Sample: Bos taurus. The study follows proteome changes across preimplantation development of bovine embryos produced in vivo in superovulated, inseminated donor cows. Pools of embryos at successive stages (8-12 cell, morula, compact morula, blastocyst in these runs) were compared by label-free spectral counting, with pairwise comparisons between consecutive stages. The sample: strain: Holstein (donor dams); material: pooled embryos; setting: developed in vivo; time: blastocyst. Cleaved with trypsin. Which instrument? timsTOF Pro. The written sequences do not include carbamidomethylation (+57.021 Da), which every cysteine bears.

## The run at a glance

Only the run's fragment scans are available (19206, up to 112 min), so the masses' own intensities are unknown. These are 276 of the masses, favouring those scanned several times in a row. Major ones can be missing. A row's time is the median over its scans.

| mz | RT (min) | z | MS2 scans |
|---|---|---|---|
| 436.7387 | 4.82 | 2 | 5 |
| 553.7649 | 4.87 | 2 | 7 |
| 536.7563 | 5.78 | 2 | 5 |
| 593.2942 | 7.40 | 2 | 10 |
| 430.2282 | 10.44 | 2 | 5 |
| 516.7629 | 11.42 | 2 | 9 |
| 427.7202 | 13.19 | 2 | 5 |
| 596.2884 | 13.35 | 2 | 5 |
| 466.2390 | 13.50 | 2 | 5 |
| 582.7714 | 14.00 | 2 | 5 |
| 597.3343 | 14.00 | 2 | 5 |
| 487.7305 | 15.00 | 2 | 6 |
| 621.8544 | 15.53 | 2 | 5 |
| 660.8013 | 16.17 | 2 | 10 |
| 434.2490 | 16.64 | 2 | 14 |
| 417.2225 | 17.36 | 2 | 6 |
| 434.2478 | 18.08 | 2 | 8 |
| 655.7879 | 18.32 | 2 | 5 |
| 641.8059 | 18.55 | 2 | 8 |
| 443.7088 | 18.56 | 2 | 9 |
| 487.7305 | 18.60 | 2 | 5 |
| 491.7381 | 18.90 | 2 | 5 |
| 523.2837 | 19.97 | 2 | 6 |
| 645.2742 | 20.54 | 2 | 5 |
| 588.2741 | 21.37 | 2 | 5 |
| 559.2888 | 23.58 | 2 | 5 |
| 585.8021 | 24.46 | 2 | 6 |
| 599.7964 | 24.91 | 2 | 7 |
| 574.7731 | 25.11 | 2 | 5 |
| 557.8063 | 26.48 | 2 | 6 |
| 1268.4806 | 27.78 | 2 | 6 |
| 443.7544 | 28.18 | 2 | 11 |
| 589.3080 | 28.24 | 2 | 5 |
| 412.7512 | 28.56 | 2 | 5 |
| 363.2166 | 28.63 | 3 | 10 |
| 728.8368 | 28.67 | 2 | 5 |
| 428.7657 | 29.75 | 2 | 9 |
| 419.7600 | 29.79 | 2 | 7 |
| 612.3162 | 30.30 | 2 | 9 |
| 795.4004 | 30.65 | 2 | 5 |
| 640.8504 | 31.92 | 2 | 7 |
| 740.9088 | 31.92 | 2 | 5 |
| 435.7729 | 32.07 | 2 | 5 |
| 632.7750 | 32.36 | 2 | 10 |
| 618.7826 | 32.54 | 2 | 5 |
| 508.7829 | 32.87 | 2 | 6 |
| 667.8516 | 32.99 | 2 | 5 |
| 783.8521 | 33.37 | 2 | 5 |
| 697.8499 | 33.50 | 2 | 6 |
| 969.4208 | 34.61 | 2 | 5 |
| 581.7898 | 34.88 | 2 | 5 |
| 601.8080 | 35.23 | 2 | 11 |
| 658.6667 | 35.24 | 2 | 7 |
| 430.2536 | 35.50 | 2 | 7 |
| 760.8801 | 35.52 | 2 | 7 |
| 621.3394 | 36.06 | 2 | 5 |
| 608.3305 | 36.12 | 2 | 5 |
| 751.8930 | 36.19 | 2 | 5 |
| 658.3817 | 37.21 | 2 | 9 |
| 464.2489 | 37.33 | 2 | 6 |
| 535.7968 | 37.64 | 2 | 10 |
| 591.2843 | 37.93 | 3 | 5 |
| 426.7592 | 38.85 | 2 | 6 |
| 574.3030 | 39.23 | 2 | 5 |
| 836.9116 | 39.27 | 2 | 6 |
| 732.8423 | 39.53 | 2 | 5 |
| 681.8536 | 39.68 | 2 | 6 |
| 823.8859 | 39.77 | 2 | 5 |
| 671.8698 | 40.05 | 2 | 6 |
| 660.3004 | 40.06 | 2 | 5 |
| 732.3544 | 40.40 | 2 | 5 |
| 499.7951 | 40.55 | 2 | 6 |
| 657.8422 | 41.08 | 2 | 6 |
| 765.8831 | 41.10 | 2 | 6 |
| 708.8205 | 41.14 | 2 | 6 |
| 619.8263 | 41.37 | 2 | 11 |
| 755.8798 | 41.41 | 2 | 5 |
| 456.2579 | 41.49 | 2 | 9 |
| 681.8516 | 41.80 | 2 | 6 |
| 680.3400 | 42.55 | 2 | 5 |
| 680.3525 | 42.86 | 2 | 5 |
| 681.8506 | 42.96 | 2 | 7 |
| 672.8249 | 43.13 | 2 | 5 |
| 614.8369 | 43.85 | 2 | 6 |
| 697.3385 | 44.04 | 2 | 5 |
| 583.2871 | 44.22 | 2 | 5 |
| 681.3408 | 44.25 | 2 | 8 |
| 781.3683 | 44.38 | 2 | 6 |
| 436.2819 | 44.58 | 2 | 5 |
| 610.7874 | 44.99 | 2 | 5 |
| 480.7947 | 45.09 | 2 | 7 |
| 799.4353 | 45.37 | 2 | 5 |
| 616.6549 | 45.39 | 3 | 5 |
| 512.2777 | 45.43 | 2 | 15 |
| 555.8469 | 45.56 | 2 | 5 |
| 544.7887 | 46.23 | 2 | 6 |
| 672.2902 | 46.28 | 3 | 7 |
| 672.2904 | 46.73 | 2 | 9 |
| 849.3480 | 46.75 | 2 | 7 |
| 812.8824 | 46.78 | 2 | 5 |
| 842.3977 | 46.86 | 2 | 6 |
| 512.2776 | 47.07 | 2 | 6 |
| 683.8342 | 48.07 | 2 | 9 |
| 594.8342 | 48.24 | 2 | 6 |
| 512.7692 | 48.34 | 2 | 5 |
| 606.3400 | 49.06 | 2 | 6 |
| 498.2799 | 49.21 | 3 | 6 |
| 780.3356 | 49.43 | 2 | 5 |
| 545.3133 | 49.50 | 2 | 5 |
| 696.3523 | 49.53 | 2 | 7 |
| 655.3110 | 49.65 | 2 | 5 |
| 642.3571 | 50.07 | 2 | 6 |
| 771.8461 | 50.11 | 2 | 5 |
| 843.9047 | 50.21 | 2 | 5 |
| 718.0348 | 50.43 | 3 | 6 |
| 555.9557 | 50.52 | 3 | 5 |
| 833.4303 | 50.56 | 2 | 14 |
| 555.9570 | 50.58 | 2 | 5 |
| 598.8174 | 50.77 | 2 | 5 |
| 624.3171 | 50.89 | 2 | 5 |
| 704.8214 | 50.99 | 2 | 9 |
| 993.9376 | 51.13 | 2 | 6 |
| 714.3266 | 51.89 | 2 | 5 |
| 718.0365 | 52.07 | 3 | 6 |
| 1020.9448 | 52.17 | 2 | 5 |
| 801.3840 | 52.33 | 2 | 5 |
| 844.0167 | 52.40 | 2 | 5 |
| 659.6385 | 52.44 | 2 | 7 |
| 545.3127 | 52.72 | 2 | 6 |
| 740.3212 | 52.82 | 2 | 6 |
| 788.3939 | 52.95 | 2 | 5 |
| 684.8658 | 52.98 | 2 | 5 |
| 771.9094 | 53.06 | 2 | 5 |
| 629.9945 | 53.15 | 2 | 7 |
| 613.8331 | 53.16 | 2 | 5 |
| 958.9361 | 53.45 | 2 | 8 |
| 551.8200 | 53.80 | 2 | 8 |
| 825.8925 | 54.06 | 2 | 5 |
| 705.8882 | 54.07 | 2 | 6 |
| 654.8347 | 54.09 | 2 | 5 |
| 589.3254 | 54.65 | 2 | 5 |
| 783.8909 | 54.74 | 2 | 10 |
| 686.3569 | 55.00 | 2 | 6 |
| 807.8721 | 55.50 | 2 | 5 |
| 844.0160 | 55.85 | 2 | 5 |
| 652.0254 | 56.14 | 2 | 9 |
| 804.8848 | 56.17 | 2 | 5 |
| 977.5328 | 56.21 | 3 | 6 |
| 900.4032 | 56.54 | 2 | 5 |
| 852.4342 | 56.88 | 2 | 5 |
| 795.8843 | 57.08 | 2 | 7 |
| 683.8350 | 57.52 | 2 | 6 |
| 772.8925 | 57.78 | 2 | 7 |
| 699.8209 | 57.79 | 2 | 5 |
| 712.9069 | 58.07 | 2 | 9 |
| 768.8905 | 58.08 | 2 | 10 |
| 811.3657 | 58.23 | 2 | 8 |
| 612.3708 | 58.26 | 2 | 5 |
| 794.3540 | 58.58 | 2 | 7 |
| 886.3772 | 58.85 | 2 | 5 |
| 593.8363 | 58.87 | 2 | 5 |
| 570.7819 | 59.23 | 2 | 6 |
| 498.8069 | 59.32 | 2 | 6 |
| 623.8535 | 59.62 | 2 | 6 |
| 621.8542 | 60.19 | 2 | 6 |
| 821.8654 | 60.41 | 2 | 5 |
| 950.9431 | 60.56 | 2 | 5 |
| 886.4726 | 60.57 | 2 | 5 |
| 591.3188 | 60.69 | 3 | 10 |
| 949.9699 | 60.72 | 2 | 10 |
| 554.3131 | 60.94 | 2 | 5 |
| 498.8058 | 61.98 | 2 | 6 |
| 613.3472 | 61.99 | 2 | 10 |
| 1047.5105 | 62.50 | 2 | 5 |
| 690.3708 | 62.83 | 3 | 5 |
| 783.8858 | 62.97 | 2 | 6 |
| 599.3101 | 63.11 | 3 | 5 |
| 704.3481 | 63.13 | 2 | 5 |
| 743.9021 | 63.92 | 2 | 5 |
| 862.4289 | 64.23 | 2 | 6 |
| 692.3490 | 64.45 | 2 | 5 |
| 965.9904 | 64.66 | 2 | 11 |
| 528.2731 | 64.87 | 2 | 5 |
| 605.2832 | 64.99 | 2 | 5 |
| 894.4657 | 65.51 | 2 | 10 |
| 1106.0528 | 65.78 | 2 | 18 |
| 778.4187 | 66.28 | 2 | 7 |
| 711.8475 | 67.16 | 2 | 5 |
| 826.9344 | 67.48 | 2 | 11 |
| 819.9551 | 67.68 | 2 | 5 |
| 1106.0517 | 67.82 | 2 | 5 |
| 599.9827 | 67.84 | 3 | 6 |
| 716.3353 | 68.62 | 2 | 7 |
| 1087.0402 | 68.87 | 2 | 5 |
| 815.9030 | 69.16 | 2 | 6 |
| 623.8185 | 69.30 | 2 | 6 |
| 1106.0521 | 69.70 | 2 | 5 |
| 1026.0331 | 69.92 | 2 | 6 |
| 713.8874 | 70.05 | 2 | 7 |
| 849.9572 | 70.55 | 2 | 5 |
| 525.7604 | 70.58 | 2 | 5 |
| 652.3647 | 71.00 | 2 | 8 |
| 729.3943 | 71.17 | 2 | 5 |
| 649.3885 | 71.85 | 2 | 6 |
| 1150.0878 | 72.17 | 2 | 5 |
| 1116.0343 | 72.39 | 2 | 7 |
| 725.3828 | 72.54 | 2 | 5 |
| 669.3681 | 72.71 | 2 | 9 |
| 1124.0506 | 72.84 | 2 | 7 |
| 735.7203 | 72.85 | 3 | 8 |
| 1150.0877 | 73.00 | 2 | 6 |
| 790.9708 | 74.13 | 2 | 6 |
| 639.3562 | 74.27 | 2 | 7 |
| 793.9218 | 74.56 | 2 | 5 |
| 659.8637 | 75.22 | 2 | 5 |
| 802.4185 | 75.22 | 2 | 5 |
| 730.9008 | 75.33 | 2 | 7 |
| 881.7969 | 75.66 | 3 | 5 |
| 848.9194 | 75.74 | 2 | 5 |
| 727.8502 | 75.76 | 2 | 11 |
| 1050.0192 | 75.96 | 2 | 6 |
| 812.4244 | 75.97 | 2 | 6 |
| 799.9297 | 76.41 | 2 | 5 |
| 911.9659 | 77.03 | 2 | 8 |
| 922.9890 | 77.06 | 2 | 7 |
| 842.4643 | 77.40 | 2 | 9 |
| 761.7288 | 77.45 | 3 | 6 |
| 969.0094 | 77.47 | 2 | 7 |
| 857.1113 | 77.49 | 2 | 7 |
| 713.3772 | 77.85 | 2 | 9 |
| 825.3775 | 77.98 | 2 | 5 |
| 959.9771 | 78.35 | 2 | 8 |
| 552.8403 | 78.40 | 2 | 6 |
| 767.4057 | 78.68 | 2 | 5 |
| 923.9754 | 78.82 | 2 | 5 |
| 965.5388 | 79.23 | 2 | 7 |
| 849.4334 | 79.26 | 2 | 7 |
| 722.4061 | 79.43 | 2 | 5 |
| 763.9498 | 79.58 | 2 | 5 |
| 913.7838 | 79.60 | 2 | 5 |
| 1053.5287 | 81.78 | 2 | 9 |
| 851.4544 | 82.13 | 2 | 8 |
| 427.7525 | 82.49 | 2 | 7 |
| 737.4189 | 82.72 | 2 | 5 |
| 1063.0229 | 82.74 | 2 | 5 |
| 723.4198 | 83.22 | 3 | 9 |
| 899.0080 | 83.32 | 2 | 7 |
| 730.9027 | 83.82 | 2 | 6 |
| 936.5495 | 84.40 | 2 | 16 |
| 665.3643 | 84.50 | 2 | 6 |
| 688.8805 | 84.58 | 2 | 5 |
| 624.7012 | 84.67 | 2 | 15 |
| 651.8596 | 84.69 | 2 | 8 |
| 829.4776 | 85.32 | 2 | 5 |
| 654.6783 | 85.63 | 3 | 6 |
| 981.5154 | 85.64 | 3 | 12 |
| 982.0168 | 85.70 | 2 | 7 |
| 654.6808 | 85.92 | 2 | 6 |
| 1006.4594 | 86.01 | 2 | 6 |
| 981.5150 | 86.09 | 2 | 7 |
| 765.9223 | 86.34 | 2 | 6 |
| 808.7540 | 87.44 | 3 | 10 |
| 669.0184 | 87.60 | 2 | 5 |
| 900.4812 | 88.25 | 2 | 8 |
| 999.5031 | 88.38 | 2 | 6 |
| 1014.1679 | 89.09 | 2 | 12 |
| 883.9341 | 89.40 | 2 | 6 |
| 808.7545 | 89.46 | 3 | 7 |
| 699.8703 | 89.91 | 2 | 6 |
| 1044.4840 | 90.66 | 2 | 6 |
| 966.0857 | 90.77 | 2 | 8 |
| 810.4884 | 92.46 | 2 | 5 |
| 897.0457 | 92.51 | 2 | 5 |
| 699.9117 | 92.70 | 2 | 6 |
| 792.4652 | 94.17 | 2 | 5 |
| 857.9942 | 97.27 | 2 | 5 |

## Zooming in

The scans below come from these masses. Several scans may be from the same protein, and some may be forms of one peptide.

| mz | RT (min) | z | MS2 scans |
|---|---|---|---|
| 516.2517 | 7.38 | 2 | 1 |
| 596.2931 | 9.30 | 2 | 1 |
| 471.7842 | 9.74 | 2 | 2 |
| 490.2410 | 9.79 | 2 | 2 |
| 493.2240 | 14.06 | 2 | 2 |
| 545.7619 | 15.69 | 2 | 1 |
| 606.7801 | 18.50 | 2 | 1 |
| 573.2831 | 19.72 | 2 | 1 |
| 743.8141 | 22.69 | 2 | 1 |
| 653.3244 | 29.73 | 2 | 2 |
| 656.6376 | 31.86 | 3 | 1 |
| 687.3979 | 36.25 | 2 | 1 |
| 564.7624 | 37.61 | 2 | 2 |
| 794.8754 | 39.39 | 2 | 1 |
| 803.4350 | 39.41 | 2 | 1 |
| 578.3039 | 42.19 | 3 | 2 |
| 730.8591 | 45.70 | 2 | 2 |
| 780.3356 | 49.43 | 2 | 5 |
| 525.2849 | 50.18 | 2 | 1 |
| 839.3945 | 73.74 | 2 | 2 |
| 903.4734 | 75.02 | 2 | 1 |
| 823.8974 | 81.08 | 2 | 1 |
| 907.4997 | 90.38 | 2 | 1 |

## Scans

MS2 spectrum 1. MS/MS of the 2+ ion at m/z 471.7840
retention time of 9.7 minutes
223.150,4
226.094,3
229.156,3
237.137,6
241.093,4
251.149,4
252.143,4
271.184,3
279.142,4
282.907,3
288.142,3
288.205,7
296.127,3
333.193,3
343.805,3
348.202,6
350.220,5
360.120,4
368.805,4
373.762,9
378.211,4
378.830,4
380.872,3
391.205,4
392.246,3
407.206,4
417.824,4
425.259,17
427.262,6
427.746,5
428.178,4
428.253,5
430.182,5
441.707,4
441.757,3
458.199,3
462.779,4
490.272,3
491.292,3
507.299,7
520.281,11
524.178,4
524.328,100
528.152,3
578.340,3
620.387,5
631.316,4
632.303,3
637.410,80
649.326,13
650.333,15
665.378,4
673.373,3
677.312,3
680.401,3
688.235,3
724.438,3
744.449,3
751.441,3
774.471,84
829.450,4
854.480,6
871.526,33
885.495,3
Proposed peptide: APHLVHLR
Estimated confidence: 0.99
Not ruled out: n/a
Source protein: Acetyl-CoA acetyltransferase 2 (ACAT2, Q17QI3)
Peaks accounted for: y(2) +LR = 288.205; y(3) +H = 425.259; y(4) +V = 524.328; y(5) +L = 637.410; y(6) +H = 774.471; y(7) +P = 871.526; y(4)-NH3 = 507.299; y(5)-NH3 = 620.387; y(7)-NH3(2+) = 427.746; b(3)-H2O = 288.142; p-H2O(2+) = 462.779; internal-HL = 251.149; internal-PHL = 348.202; internal-HLV = 350.220

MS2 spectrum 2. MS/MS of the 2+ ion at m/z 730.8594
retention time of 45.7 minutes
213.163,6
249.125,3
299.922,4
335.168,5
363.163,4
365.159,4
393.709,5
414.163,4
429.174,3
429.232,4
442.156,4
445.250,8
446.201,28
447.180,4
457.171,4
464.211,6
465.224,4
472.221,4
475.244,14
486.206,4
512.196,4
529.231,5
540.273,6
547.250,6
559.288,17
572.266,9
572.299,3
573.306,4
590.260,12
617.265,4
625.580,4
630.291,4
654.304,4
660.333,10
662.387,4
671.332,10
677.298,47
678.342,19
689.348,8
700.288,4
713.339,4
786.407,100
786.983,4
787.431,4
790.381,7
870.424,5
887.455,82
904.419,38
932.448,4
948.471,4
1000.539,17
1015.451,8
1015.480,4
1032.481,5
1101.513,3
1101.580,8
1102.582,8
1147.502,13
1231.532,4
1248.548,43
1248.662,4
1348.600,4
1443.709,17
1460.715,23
Proposed peptide: LVTDQNISDNWR
Estimated confidence: 0.99
Not ruled out: n/a
Source protein: a variant or close relative of Low molecular weight phosphotyrosine protein phosphatase (ACP1, P11064)
Peaks accounted for: y(3) +NWR = 475.244; y(4) +D = 590.260; y(5) +S = 677.298; y(6) +I = 790.381; y(7) +N = 904.419; y(8) +Q = 1032.481; y(9) +D = 1147.502; y(10) +T = 1248.548; b(2) +LV = 213.163; b(4) +TD = 429.232; b(6) +QN = 671.332; y(4)-H2O = 572.266; y(8)-NH3 = 1015.451; y(10)-NH3 = 1231.532; b(5)-NH3 = 540.273; b(6)-NH3 = 654.304

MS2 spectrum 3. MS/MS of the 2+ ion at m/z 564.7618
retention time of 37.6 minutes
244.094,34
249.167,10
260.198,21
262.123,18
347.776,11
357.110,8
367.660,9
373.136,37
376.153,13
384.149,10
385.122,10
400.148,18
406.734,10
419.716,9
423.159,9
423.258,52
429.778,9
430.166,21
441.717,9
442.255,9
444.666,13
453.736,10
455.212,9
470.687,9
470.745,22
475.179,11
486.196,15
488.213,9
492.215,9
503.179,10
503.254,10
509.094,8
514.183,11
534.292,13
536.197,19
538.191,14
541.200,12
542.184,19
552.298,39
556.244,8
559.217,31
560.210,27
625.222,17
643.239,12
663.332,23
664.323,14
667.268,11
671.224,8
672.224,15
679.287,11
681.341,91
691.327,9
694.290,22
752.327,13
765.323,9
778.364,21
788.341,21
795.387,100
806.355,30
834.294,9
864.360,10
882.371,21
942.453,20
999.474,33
Proposed peptide: EGFNEEYLK
Estimated confidence: 0.99
Not ruled out: n/a
Source protein: Acid sphingomyelinase-like phosphodiesterase (SMPDL3B, A6QQN6)
Peaks accounted for: y(2) +LK = 260.198; y(3) +Y = 423.258; y(4) +E = 552.298; y(5) +E = 681.341; y(6) +N = 795.387; y(7) +F = 942.453; y(8) +G = 999.474; y(4)-H2O = 534.292; y(5)-H2O = 663.332; y(5)-NH3 = 664.323; y(6)-NH3 = 778.364; b(4)-H2O = 430.166; b(5)-H2O = 559.217; p-NH3(2+) = 556.244; internal-NE = 244.094; internal-NEE = 373.136; internal-NEEY = 536.197

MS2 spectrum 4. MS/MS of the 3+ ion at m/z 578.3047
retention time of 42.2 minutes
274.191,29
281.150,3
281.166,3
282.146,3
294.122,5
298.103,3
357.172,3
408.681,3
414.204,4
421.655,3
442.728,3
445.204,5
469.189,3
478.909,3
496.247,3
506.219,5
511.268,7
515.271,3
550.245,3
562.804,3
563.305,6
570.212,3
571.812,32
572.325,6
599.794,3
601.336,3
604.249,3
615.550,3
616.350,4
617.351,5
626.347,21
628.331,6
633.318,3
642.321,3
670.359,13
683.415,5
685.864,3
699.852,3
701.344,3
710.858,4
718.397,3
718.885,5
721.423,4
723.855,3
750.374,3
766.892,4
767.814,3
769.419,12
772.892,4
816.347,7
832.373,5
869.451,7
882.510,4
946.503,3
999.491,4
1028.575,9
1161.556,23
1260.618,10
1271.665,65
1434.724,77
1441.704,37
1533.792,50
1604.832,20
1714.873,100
Proposed peptide: QAVYENELVAARDVR
Estimated confidence: 0.99
Not ruled out: n/a
Source protein: Zona pellucida sperm-binding protein 4 (ZP4, Q9BH11)
Peaks accounted for: y(5) = 616.350; y(9) = 1028.575; y(10)(2+) +N = 571.812; y(11) +E = 1271.665; y(12) +Y = 1434.724; y(13) +V = 1533.792; y(14) +A = 1604.832; y(6)-NH3 = 670.359; y(7)-NH3 = 769.419; y(8)-NH3 = 882.510; y(10)-H2O(2+) = 562.804; y(10)-NH3(2+) = 563.305; b(3)-NH3 = 282.146; b(4)-NH3 = 445.204; b(7)-H2O = 816.347; b(13)-H2O = 1441.704; internal-NEL = 357.172; internal-AARD = 414.204; internal-VYEN = 506.219

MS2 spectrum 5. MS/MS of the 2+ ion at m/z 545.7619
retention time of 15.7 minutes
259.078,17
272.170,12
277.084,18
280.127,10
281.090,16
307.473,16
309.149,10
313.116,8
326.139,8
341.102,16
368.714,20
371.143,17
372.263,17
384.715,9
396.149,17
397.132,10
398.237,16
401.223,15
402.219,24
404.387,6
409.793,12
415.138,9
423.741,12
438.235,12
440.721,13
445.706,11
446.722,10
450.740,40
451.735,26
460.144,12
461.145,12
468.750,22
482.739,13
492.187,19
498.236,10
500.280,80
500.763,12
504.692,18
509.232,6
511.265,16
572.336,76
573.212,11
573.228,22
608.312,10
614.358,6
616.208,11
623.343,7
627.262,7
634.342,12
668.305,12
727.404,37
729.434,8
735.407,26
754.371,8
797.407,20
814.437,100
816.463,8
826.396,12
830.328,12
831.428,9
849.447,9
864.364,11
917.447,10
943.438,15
Proposed peptide: EM[Oxidation]SNLVEPR
Estimated confidence: 0.99
Not ruled out: n/a
Source protein: Ribosomal RNA processing 1B (RRP1B, E1BKN1)
Peaks accounted for: y(2) +PR = 272.170; y(4) +VE = 500.280; y(6) +NL = 727.404; y(7) +S = 814.437; b(2) +EM[Oxidation] = 277.084; y(7)-NH3 = 797.407; b(4)-H2O = 460.144; b(5)-H2O = 573.228

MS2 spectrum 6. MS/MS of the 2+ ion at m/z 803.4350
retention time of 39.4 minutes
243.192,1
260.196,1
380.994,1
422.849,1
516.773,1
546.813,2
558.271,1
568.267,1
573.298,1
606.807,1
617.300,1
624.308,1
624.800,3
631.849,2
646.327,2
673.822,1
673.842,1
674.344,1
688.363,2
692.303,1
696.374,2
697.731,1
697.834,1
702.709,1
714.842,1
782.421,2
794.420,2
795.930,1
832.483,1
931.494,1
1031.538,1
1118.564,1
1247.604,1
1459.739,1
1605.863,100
Proposed peptide: TIESETLRTSEVIK
Estimated confidence: 0.90
Not ruled out: n/a
Source protein: Mitochondrial import inner membrane translocase subunit TIM44 (TIMM44, E1B844)
Peaks accounted for: y(2) +IK = 260.196; y(7) = 832.483; y(11)(2+) = 631.849; y(12)(2+) +E = 696.374; b(9) = 1031.538; b(10) +S = 1118.564; b(11) +E = 1247.604; b(11)(2+) = 624.308; b(12)(2+) +V = 673.842; p-H2O(2+) = 794.420; p = 1605.863; b(12)(2+) 13C = 674.344

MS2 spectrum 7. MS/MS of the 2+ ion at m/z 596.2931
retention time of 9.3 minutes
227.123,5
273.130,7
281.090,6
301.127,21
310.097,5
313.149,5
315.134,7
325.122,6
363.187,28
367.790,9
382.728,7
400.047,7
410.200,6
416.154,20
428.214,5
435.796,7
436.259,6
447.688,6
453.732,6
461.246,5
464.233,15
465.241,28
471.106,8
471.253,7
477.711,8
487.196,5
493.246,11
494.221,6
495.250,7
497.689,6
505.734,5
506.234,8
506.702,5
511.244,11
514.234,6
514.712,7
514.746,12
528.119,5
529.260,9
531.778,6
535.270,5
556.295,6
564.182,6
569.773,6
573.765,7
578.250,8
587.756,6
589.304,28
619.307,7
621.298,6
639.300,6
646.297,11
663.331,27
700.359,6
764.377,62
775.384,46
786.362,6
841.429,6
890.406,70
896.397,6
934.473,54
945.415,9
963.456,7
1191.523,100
Proposed peptide: EQGLTQATSEK
Estimated confidence: 0.99
Not ruled out: n/a
Source protein: ESF1 nucleolar pre-rRNA processing protein homolog (ESF1, A0AAA9TQ21)
Peaks accounted for: y(3) +SEK = 363.187; y(4) +T = 464.233; y(5) +A = 535.270; y(6) +Q = 663.331; y(7) +T = 764.377; y(9) +GL = 934.473; y(10)(2+) +Q = 531.778; b(3) +EQG = 315.134; b(4) +L = 428.214; b(5) +T = 529.260; y(6)-NH3 = 646.297; b(4)-H2O = 410.200; b(5)-H2O = 511.244

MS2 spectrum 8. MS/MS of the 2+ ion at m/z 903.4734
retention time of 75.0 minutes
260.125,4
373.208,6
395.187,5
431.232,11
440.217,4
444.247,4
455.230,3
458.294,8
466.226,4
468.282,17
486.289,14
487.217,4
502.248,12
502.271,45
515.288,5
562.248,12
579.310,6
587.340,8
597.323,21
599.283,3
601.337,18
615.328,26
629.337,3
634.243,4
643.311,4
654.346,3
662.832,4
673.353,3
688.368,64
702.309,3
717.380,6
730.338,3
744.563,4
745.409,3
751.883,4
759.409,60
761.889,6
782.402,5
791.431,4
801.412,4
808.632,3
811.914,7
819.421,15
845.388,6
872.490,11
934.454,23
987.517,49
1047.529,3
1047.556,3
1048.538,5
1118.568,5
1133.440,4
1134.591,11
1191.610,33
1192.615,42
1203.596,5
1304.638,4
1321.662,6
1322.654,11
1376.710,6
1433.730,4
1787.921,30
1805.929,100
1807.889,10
Proposed peptide: LATSLEGFDIASVAQQR
Estimated confidence: 0.99
Not ruled out: n/a
Source protein: Perilipin (PLIN3, Q3SX32)
Peaks accounted for: y(3) +QQR = 431.232; y(4) +A = 502.271; y(5) +V = 601.337; y(6) +S = 688.368; y(7) +A = 759.409; y(8) +I = 872.490; y(9) +D = 987.517; y(10) +F = 1134.591; y(11) +G = 1191.610; y(13) +LE = 1433.730; y(13)(2+) = 717.380; b(4) = 373.208; b(5) +L = 486.289; b(6) +E = 615.328; b(8) +GF = 819.421; b(9) +D = 934.454; b(10) +I = 1047.529; b(11) +A = 1118.568; y(14)-H2O(2+) = 751.883; b(5)-H2O = 468.282; b(6)-H2O = 597.323; b(7)-H2O = 654.346; b(8)-H2O = 801.412; a(5) = 458.294; a(6) = 587.340; a(8) = 791.431; p = 1805.929; internal-ATS = 260.125; y(11) 13C = 1192.615

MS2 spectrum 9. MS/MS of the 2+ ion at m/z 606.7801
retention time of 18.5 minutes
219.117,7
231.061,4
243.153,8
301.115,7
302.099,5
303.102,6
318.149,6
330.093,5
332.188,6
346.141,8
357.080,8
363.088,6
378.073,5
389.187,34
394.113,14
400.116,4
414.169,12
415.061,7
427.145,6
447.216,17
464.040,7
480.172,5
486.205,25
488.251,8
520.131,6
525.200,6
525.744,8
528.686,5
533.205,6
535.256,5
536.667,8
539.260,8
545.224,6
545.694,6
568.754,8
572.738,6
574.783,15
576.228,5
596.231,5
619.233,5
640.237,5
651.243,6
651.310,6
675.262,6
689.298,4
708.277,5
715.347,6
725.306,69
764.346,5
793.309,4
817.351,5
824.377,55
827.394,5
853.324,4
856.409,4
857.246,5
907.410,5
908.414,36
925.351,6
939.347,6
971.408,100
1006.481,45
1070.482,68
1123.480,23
Proposed peptide: AAVM[Oxidation]VYDDANK
Estimated confidence: 0.99
Not ruled out: n/a
Source protein: Protein enabled homolog (ENAH, F1N214)
Peaks accounted for: y(3) +ANK = 332.188; y(4) +D = 447.216; y(6) +YD = 725.306; y(7) +V = 824.377; y(8) +M[Oxidation] = 971.408; y(8)(2+) = 486.205; y(9) +V = 1070.482; b(4) = 389.187; b(5) +V = 488.251; b(6) +Y = 651.310; y(5)-NH3 = 545.224; y(6)-NH3 = 708.277; y(8)-CH4SO = 907.410; y(9)-CH4SO = 1006.481; y(10)-H2O = 1123.480; p-CH4SO(2+) = 574.783; internal-DD = 231.061; internal-DAN = 301.115; internal-DDA = 302.099; internal-AVM[Oxidation] = 318.149; internal-M[Oxidation]VYD = 525.200

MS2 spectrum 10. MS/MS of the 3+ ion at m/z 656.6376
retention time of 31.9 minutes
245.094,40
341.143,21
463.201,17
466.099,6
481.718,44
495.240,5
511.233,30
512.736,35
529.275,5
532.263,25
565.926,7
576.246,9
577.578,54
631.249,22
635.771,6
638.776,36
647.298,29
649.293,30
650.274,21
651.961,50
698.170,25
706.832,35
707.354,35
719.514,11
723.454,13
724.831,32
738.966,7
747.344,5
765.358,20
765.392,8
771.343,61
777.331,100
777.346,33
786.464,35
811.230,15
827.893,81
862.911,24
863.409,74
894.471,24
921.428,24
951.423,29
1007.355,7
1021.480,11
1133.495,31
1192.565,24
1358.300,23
Proposed peptide: NEAIQAAHDAVAQEGQCR
Estimated confidence: 0.90
Not ruled out: n/a
Source protein: Ubiquitin carboxyl-terminal hydrolase isozyme L1 (UCHL1, P23356)
Peaks accounted for: y(3) +QCR = 463.201; y(6) +QEG = 777.331; y(10) = 1133.495; y(11)(2+) +H = 635.771; y(13)(2+) +AA = 706.832; y(16)(2+) +AIQ = 862.911; b(10) = 1021.480; b(10)(2+) = 511.233; b(14)(2+) = 724.831

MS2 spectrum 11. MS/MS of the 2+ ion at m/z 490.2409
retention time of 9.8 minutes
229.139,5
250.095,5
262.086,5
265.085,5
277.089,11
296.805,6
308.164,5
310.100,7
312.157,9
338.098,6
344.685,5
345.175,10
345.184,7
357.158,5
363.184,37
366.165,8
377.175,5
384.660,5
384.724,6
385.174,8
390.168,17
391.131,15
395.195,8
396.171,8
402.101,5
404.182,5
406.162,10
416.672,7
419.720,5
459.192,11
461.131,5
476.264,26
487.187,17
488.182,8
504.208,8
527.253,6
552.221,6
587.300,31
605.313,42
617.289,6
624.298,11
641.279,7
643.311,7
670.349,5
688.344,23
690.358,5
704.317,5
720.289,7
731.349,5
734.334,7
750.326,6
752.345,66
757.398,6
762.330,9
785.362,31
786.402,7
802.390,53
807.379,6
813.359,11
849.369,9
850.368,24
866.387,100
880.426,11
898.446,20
Proposed peptide: LNM[Oxidation]ELSEK
Estimated confidence: 0.99
Not ruled out: n/a
Source protein: Endoplasmic reticulum resident protein 29 (ERP29, P81623)
Peaks accounted for: y(3) +SEK = 363.184; y(4) +L = 476.264; y(5) +E = 605.313; y(6) +M[Oxidation] = 752.345; y(7) +N = 866.387; b(4) = 504.208; b(5) +L = 617.289; b(6) +S = 704.317; y(3)-H2O = 345.175; y(5)-H2O = 587.300; y(6)-CH4SO = 688.344; y(6)-H2O = 734.334; y(7)-CH4SO = 802.390; y(7)-NH3 = 849.369; b(3)-H2O = 357.158; b(4)-NH3 = 487.187; internal-M[Oxidation]EL = 390.168

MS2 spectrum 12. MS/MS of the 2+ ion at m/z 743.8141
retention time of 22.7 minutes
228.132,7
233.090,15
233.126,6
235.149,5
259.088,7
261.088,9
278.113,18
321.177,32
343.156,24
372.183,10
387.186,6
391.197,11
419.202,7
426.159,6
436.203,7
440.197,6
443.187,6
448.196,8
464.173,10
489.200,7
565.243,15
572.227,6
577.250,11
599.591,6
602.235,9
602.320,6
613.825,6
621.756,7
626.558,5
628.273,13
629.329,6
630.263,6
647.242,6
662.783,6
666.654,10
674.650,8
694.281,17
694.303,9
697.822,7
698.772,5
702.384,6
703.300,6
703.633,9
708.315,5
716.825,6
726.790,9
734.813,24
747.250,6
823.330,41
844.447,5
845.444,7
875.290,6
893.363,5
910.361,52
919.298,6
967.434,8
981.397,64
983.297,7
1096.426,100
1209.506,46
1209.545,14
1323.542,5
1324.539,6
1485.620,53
Proposed peptide: YNLDASEEEDSSK
Estimated confidence: 0.99
Not ruled out: n/a
Source protein: Zinc finger Ran-binding domain-containing protein 2 (ZRANB2, F6RSB3)
Peaks accounted for: y(3) +SSK = 321.177; y(4) +D = 436.203; y(5) +E = 565.243; y(6) +E = 694.281; y(7) +E = 823.330; y(8) +S = 910.361; y(9) +A = 981.397; y(10) +D = 1096.426; y(11) +L = 1209.506; y(12) +N = 1323.542; b(2) +YN = 278.113; b(3) +L = 391.197; b(2)-NH3 = 261.088; b(4)-NH3 = 489.200; p-H2O(2+) = 734.813; internal-NL = 228.132; internal-LDAS = 387.186; y(12) 13C = 1324.539

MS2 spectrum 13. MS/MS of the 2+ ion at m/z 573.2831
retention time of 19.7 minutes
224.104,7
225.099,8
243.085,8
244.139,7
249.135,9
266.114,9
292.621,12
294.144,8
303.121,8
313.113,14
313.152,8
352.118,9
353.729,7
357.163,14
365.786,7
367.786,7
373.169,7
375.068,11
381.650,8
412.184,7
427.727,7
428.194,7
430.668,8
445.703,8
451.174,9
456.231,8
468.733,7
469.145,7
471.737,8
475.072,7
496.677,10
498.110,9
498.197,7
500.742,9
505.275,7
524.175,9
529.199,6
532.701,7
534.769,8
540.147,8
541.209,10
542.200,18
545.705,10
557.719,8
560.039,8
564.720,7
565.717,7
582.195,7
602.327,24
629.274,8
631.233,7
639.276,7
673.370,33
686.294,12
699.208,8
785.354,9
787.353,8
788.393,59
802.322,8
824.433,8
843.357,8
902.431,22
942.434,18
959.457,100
Proposed peptide: SVGNDAPCVVK
Estimated confidence: 0.99
Not ruled out: n/a
Source protein: Serine/threonine-protein kinase VRK1 (VRK1, Q32PI1)
Peaks accounted for: y(4) = 505.275; y(5) +P = 602.327; y(6) +A = 673.370; y(7) +D = 788.393; y(8) +N = 902.431; y(9) +G = 959.457; y(9)-NH3 = 942.434; internal-APCV = 428.194

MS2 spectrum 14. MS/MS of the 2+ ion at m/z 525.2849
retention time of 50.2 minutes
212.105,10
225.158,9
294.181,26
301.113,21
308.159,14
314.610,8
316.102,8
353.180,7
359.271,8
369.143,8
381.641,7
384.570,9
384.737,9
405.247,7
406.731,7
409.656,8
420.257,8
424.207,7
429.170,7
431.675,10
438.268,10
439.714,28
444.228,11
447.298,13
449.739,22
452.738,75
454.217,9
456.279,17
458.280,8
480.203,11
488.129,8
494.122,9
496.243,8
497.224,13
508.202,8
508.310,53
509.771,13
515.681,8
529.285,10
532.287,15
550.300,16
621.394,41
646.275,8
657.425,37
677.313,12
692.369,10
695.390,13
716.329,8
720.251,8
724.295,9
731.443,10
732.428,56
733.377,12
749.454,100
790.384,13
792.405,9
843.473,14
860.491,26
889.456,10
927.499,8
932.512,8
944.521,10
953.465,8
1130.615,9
Proposed peptide: DGQQLTLFK
Estimated confidence: 0.99
Not ruled out: n/a
Source protein: Mitochondrial glutamate carrier 1 (SLC25A22, Q08DK4)
Peaks accounted for: y(2) +FK = 294.181; y(4) +TL = 508.310; y(5) +L = 621.394; y(6) +Q = 749.454; b(3) +DGQ = 301.113; b(4) +Q = 429.170; y(6)-H2O = 731.443; y(6)-NH3 = 732.428; y(7)-NH3 = 860.491; internal-QLTL = 456.279

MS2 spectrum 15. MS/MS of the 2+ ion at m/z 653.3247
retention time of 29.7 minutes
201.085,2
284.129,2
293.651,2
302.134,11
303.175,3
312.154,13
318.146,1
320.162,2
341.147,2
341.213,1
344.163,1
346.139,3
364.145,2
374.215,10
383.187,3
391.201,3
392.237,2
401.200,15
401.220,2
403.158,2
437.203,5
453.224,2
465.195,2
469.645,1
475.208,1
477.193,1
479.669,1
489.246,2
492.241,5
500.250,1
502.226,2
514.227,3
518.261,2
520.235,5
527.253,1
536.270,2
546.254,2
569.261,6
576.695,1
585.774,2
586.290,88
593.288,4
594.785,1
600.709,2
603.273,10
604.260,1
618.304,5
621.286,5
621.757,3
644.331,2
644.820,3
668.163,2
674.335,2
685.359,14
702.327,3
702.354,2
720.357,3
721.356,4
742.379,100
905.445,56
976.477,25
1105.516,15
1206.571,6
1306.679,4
Proposed peptide: VTEAYGVPDAGAR
Estimated confidence: 0.99
Not ruled out: n/a
Source protein: Acid sphingomyelinase-like phosphodiesterase (SMPDL3B, A6QQN6)
Peaks accounted for: y(3) +GAR = 303.175; y(4) +A = 374.215; y(5) +D = 489.246; y(6) +P = 586.290; y(6)(2+) = 293.651; y(7) +V = 685.359; y(8) +G = 742.379; y(9) +Y = 905.445; y(9)(2+) = 453.224; y(10) +A = 976.477; y(11) +E = 1105.516; y(12) +T = 1206.571; b(4) = 401.200; b(6) +YG = 621.286; b(7) +V = 720.357; y(6)-NH3 = 569.261; y(12)-H2O(2+) = 594.785; b(3)-H2O = 312.154; b(4)-H2O = 383.187; b(5)-H2O = 546.254; b(6)-H2O = 603.273; b(7)-H2O = 702.354; a(6) = 593.288; internal-EA = 201.085; internal-TEA = 302.134; internal-TEAY = 465.195

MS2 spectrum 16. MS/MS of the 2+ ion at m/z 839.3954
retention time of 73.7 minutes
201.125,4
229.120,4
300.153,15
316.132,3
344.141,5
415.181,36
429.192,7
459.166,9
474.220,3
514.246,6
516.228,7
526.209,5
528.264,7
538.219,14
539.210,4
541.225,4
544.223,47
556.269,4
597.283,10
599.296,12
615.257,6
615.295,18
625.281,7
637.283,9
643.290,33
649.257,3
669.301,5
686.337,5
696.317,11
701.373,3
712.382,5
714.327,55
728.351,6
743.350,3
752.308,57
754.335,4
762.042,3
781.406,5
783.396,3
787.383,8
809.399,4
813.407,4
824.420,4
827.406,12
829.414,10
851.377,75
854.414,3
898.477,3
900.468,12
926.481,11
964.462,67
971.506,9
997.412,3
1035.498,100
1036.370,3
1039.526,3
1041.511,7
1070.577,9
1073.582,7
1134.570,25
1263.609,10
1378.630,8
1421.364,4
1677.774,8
Proposed peptide: DLADEVALVDVM[Oxidation]EDK
Estimated confidence: 0.99
Not ruled out: n/a
Source protein: L-lactate dehydrogenase A chain (LDHA, P19858)
Peaks accounted for: y(4) = 538.219; y(5) +V = 637.283; y(6) +D = 752.308; y(7) +V = 851.377; y(8) +L = 964.462; y(9) +A = 1035.498; y(10) +V = 1134.570; y(11) +E = 1263.609; y(12) +D = 1378.630; b(2) +DL = 229.120; b(3) +A = 300.153; b(4) +D = 415.181; b(5) +E = 544.223; b(6) +V = 643.290; b(7) +A = 714.327; b(8) +L = 827.406; b(9) +V = 926.481; b(10) +D = 1041.511; y(7)-CH4SO = 787.383; y(8)-CH4SO = 900.468; y(8)-NH3(2+) = 474.220; y(9)-CH4SO = 971.506; b(5)-H2O = 526.209; b(6)-H2O = 625.281; b(7)-H2O = 696.317; b(8)-H2O = 809.399; a(2) = 201.125; a(5) = 516.228; a(6) = 615.295; a(7) = 686.337; p = 1677.774; internal-DEV = 344.141

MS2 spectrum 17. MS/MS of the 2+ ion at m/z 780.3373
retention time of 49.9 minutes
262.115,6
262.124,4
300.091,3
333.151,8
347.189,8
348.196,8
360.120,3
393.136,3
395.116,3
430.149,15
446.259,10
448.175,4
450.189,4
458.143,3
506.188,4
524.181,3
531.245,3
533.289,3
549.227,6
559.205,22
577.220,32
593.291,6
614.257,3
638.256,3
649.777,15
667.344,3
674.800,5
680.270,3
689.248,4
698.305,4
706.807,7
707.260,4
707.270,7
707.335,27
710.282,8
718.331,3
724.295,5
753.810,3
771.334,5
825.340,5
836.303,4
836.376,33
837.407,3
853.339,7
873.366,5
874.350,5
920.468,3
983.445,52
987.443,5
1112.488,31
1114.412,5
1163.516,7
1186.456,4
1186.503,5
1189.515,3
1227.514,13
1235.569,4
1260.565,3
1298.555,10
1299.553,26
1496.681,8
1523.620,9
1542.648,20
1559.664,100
Proposed peptide: FNADEFENM[Oxidation]VAEK
Estimated confidence: 0.99
Not ruled out: n/a
Source protein: Large ribosomal subunit protein uL16 (RPL10, Q9XSI3)
Peaks accounted for: y(3) +AEK = 347.189; y(4) +V = 446.259; y(5) +M[Oxidation] = 593.291; y(6) +N = 707.335; y(7) +E = 836.376; y(8) +F = 983.445; y(9) +E = 1112.488; y(10) +D = 1227.514; y(10)(2+) = 614.257; y(11) +A = 1298.555; y(11)(2+) = 649.777; y(12)(2+) +N = 706.807; b(2) +FN = 262.115; b(3) +A = 333.151; b(4) +D = 448.175; b(5) +E = 577.220; b(6) +F = 724.295; b(7) +E = 853.339; b(9) +NM[Oxidation] = 1114.412; y(10)-CH4SO = 1163.516; y(12)-CH4SO(2+) = 674.800; b(5)-H2O = 559.205; b(6)-NH3 = 707.270; b(7)-NH3 = 836.303; a(5) = 549.227; a(7) = 825.340; p-H2O(2+) = 771.334; p = 1559.664

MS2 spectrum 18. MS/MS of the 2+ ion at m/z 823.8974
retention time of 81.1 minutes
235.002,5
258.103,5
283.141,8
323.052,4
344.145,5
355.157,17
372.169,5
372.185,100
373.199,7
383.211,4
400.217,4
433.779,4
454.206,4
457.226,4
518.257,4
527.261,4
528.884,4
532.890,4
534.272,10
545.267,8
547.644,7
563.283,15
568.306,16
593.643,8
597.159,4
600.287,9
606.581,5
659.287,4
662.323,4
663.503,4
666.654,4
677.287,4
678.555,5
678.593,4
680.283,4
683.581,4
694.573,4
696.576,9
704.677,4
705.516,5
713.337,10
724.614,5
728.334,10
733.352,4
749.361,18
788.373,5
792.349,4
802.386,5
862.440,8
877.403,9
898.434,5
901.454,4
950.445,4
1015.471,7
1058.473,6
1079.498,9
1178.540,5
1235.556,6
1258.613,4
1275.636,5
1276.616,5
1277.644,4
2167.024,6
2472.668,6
Proposed peptide: SIAQYWLGCPVPGQA
Estimated confidence: 0.99
Not ruled out: n/a
Source protein: Vitronectin (VTN, Q3ZBS7)
Peaks accounted for: y(4) = 372.185; y(6) +PV = 568.306; y(7) +C = 728.334; y(9) +LG = 898.434; b(4) = 400.217; b(5) +Y = 563.283; b(6) +W = 749.361; b(7) +L = 862.440; b(9) +GC = 1079.498; b(11) +PV = 1275.636; y(3)-NH3 = 258.103; y(4)-NH3 = 355.157; b(5)-H2O = 545.267; b(8)-H2O = 901.454; internal-CPVP = 454.206

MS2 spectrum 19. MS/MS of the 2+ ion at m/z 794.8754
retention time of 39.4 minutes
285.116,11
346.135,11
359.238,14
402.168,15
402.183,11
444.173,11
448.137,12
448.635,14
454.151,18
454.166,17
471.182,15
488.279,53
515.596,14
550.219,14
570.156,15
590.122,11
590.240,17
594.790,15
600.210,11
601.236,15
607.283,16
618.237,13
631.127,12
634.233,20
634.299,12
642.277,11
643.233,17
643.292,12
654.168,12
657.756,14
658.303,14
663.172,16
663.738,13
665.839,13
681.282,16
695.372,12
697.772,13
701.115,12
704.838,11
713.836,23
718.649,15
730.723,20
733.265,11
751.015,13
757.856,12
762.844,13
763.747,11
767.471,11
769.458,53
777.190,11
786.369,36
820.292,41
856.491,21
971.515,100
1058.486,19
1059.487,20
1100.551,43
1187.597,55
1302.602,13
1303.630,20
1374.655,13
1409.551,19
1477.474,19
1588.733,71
Proposed peptide: GSAADSEDSPAIEAIR
Estimated confidence: 0.99
Not ruled out: n/a
Source protein: Delta-aminolevulinic acid dehydratase (ALAD, Q58DK5)
Peaks accounted for: y(3) +AIR = 359.238; y(4) +E = 488.279; y(7) +PAI = 769.458; y(8) +S = 856.491; y(9) +D = 971.515; y(10) +E = 1100.551; y(11) +S = 1187.597; y(12) +D = 1302.602; b(5) = 402.168; b(7) +SE = 618.237; b(8) +D = 733.265; b(9) +S = 820.292; y(12)-NH3(2+) = 643.292; y(14)-H2O(2+) = 713.836; y(15)-NH3(2+) = 757.856; b(6)-H2O = 471.182; a(7) = 590.240; p-NH3(2+) = 786.369

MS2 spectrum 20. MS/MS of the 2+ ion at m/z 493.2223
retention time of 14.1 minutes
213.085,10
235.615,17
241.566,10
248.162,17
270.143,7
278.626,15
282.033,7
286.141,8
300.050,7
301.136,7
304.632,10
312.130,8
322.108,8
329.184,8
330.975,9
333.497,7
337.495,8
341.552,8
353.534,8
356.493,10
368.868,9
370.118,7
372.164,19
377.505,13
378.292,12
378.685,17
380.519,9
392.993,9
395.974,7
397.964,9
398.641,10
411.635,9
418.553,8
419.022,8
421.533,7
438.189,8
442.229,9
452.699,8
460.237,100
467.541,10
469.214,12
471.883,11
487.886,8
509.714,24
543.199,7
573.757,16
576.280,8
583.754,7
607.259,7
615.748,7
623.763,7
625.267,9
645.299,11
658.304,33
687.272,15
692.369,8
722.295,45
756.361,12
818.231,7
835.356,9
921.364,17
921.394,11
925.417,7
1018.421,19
Proposed peptide: unidentified

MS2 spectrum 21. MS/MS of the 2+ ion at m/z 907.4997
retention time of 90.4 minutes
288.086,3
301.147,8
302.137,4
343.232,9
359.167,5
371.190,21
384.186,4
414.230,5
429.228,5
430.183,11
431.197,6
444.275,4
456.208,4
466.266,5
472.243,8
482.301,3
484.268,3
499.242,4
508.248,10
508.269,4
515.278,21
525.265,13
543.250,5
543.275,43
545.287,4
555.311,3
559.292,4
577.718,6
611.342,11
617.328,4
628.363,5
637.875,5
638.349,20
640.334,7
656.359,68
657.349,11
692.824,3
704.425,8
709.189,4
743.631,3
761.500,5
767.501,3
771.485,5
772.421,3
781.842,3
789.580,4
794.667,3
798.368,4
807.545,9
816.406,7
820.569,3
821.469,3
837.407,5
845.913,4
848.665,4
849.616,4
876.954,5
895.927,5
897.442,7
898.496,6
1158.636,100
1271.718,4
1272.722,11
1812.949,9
Proposed peptide: ATQELIPIEDFITPVK
Estimated confidence: 0.90
Not ruled out: n/a
Source protein: Large ribosomal subunit protein mL40 (MRPL40, A0AAA9SEM5)
Peaks accounted for: y(3) +PVK = 343.232; y(4) +T = 444.275; y(6) +FI = 704.425; y(10) = 1158.636; y(11) +I = 1271.718; b(3) +ATQ = 301.147; b(5) +EL = 543.275; b(6) +I = 656.359; b(5)-H2O = 525.265; b(6)-H2O = 638.349; a(5) = 515.278; a(6) = 628.363; p-H2O(2+) = 898.496; internal-QEL = 371.190

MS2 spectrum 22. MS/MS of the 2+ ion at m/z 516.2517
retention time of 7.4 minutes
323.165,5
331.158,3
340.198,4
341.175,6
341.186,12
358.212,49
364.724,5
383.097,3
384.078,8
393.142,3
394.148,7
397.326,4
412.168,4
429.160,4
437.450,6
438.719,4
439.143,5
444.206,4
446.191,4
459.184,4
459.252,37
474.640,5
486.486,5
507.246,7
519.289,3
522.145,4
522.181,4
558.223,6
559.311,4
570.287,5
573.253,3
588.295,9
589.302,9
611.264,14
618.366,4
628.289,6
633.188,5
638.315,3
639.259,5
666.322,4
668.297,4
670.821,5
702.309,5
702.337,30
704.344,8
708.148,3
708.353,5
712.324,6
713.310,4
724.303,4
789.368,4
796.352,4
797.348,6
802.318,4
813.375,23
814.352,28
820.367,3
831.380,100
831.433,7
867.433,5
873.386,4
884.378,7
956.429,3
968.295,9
Proposed peptide: SLENETPNK
Estimated confidence: 0.99
Not ruled out: n/a
Source protein: Eukaryotic translation initiation factor 4B (EIF4B, F1MYS7)
Peaks accounted for: y(3) +PNK = 358.212; y(4) +T = 459.252; y(5) +E = 588.295; y(6) +N = 702.337; y(7) +E = 831.380; b(4) = 444.206; b(5) +E = 573.253; y(3)-H2O = 340.198; y(3)-NH3 = 341.175; y(5)-H2O = 570.287; y(7)-H2O = 813.375; y(7)-NH3 = 814.352; p-H2O(2+) = 507.246

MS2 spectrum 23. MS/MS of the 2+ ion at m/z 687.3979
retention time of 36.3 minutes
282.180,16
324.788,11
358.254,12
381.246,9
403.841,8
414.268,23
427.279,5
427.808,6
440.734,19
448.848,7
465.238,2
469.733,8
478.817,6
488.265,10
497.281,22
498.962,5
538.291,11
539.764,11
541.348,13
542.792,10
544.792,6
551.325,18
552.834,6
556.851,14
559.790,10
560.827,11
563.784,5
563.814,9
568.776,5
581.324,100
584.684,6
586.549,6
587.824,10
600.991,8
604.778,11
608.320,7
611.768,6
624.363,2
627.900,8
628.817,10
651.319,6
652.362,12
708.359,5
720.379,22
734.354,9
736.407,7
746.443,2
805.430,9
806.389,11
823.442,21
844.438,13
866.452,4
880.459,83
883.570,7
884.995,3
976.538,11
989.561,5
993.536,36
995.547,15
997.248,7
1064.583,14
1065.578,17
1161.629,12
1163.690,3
Proposed peptide: LVPALGSGGAHGPLK
Estimated confidence: 0.99
Not ruled out: n/a
Source protein: Ribosomal RNA processing 1B (RRP1B, E1BKN1)
Peaks accounted for: y(4) = 414.268; y(5) +H = 551.325; y(8) +GGA = 736.407; y(9) +S = 823.442; y(10) +G = 880.459; y(10)(2+) = 440.734; y(11) +L = 993.536; y(11)(2+) = 497.281; y(12) +A = 1064.583; y(13) +P = 1161.629; y(13)(2+) = 581.324; b(4) = 381.246; y(9)-H2O = 805.430; y(11)-H2O(2+) = 488.265; internal-PAL = 282.180; y(12) 13C = 1065.578

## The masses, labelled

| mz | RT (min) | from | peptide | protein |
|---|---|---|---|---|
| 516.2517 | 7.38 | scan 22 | SLENETPNK | EIF4B |
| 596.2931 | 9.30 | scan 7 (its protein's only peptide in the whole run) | EQGLTQATSEK | ESF1 (rests on one peptide) |
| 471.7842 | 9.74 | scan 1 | APHLVHLR | ACAT2 |
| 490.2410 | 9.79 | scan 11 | LNM[Oxidation]ELSEK | ERP29 |
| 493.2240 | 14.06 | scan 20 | no label | - |
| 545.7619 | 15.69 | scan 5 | EM[Oxidation]SNLVEPR | RRP1B |
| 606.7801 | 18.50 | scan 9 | AAVM[Oxidation]VYDDANK | ENAH |
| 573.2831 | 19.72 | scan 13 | SVGNDAPCVVK | VRK1 |
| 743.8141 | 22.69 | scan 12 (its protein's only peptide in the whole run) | YNLDASEEEDSSK | ZRANB2 (rests on one peptide) |
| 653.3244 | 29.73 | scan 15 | VTEAYGVPDAGAR | SMPDL3B |
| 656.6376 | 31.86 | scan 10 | NEAIQAAHDAVAQEGQCR | UCHL1 |
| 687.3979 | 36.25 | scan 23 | LVPALGSGGAHGPLK | RRP1B |
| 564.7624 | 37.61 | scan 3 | EGFNEEYLK | SMPDL3B |
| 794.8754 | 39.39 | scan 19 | GSAADSEDSPAIEAIR | ALAD |
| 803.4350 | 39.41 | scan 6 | TIESETLRTSEVIK | TIMM44 |
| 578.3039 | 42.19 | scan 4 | QAVYENELVAARDVR | ZP4 |
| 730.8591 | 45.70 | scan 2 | LVTDQNISDNWR | a variant or close relative of ACP1 |
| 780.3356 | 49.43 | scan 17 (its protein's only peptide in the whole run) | FNADEFENM[Oxidation]VAEK | RPL10 (rests on one peptide) |
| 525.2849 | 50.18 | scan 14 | DGQQLTLFK | SLC25A22 |
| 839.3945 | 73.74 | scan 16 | DLADEVALVDVM[Oxidation]EDK | LDHA |
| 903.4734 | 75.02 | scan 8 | LATSLEGFDIASVAQQR | PLIN3 |
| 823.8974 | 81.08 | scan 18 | SIAQYWLGCPVPGQA | VTN |
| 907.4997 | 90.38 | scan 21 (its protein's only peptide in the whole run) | ATQELIPIEDFITPVK | MRPL40 (rests on one peptide) |

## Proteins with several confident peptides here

- Scans 3 and 15: 2 peptides of Acid sphingomyelinase-like phosphodiesterase (SMPDL3B, A6QQN6). These scans cover residues 253-261 and 361-373 of its 456 residues.
- Scans 5 and 23: 2 peptides of Ribosomal RNA processing 1B (RRP1B, E1BKN1). These scans cover residues 587-595 and 599-613 of its 737 residues.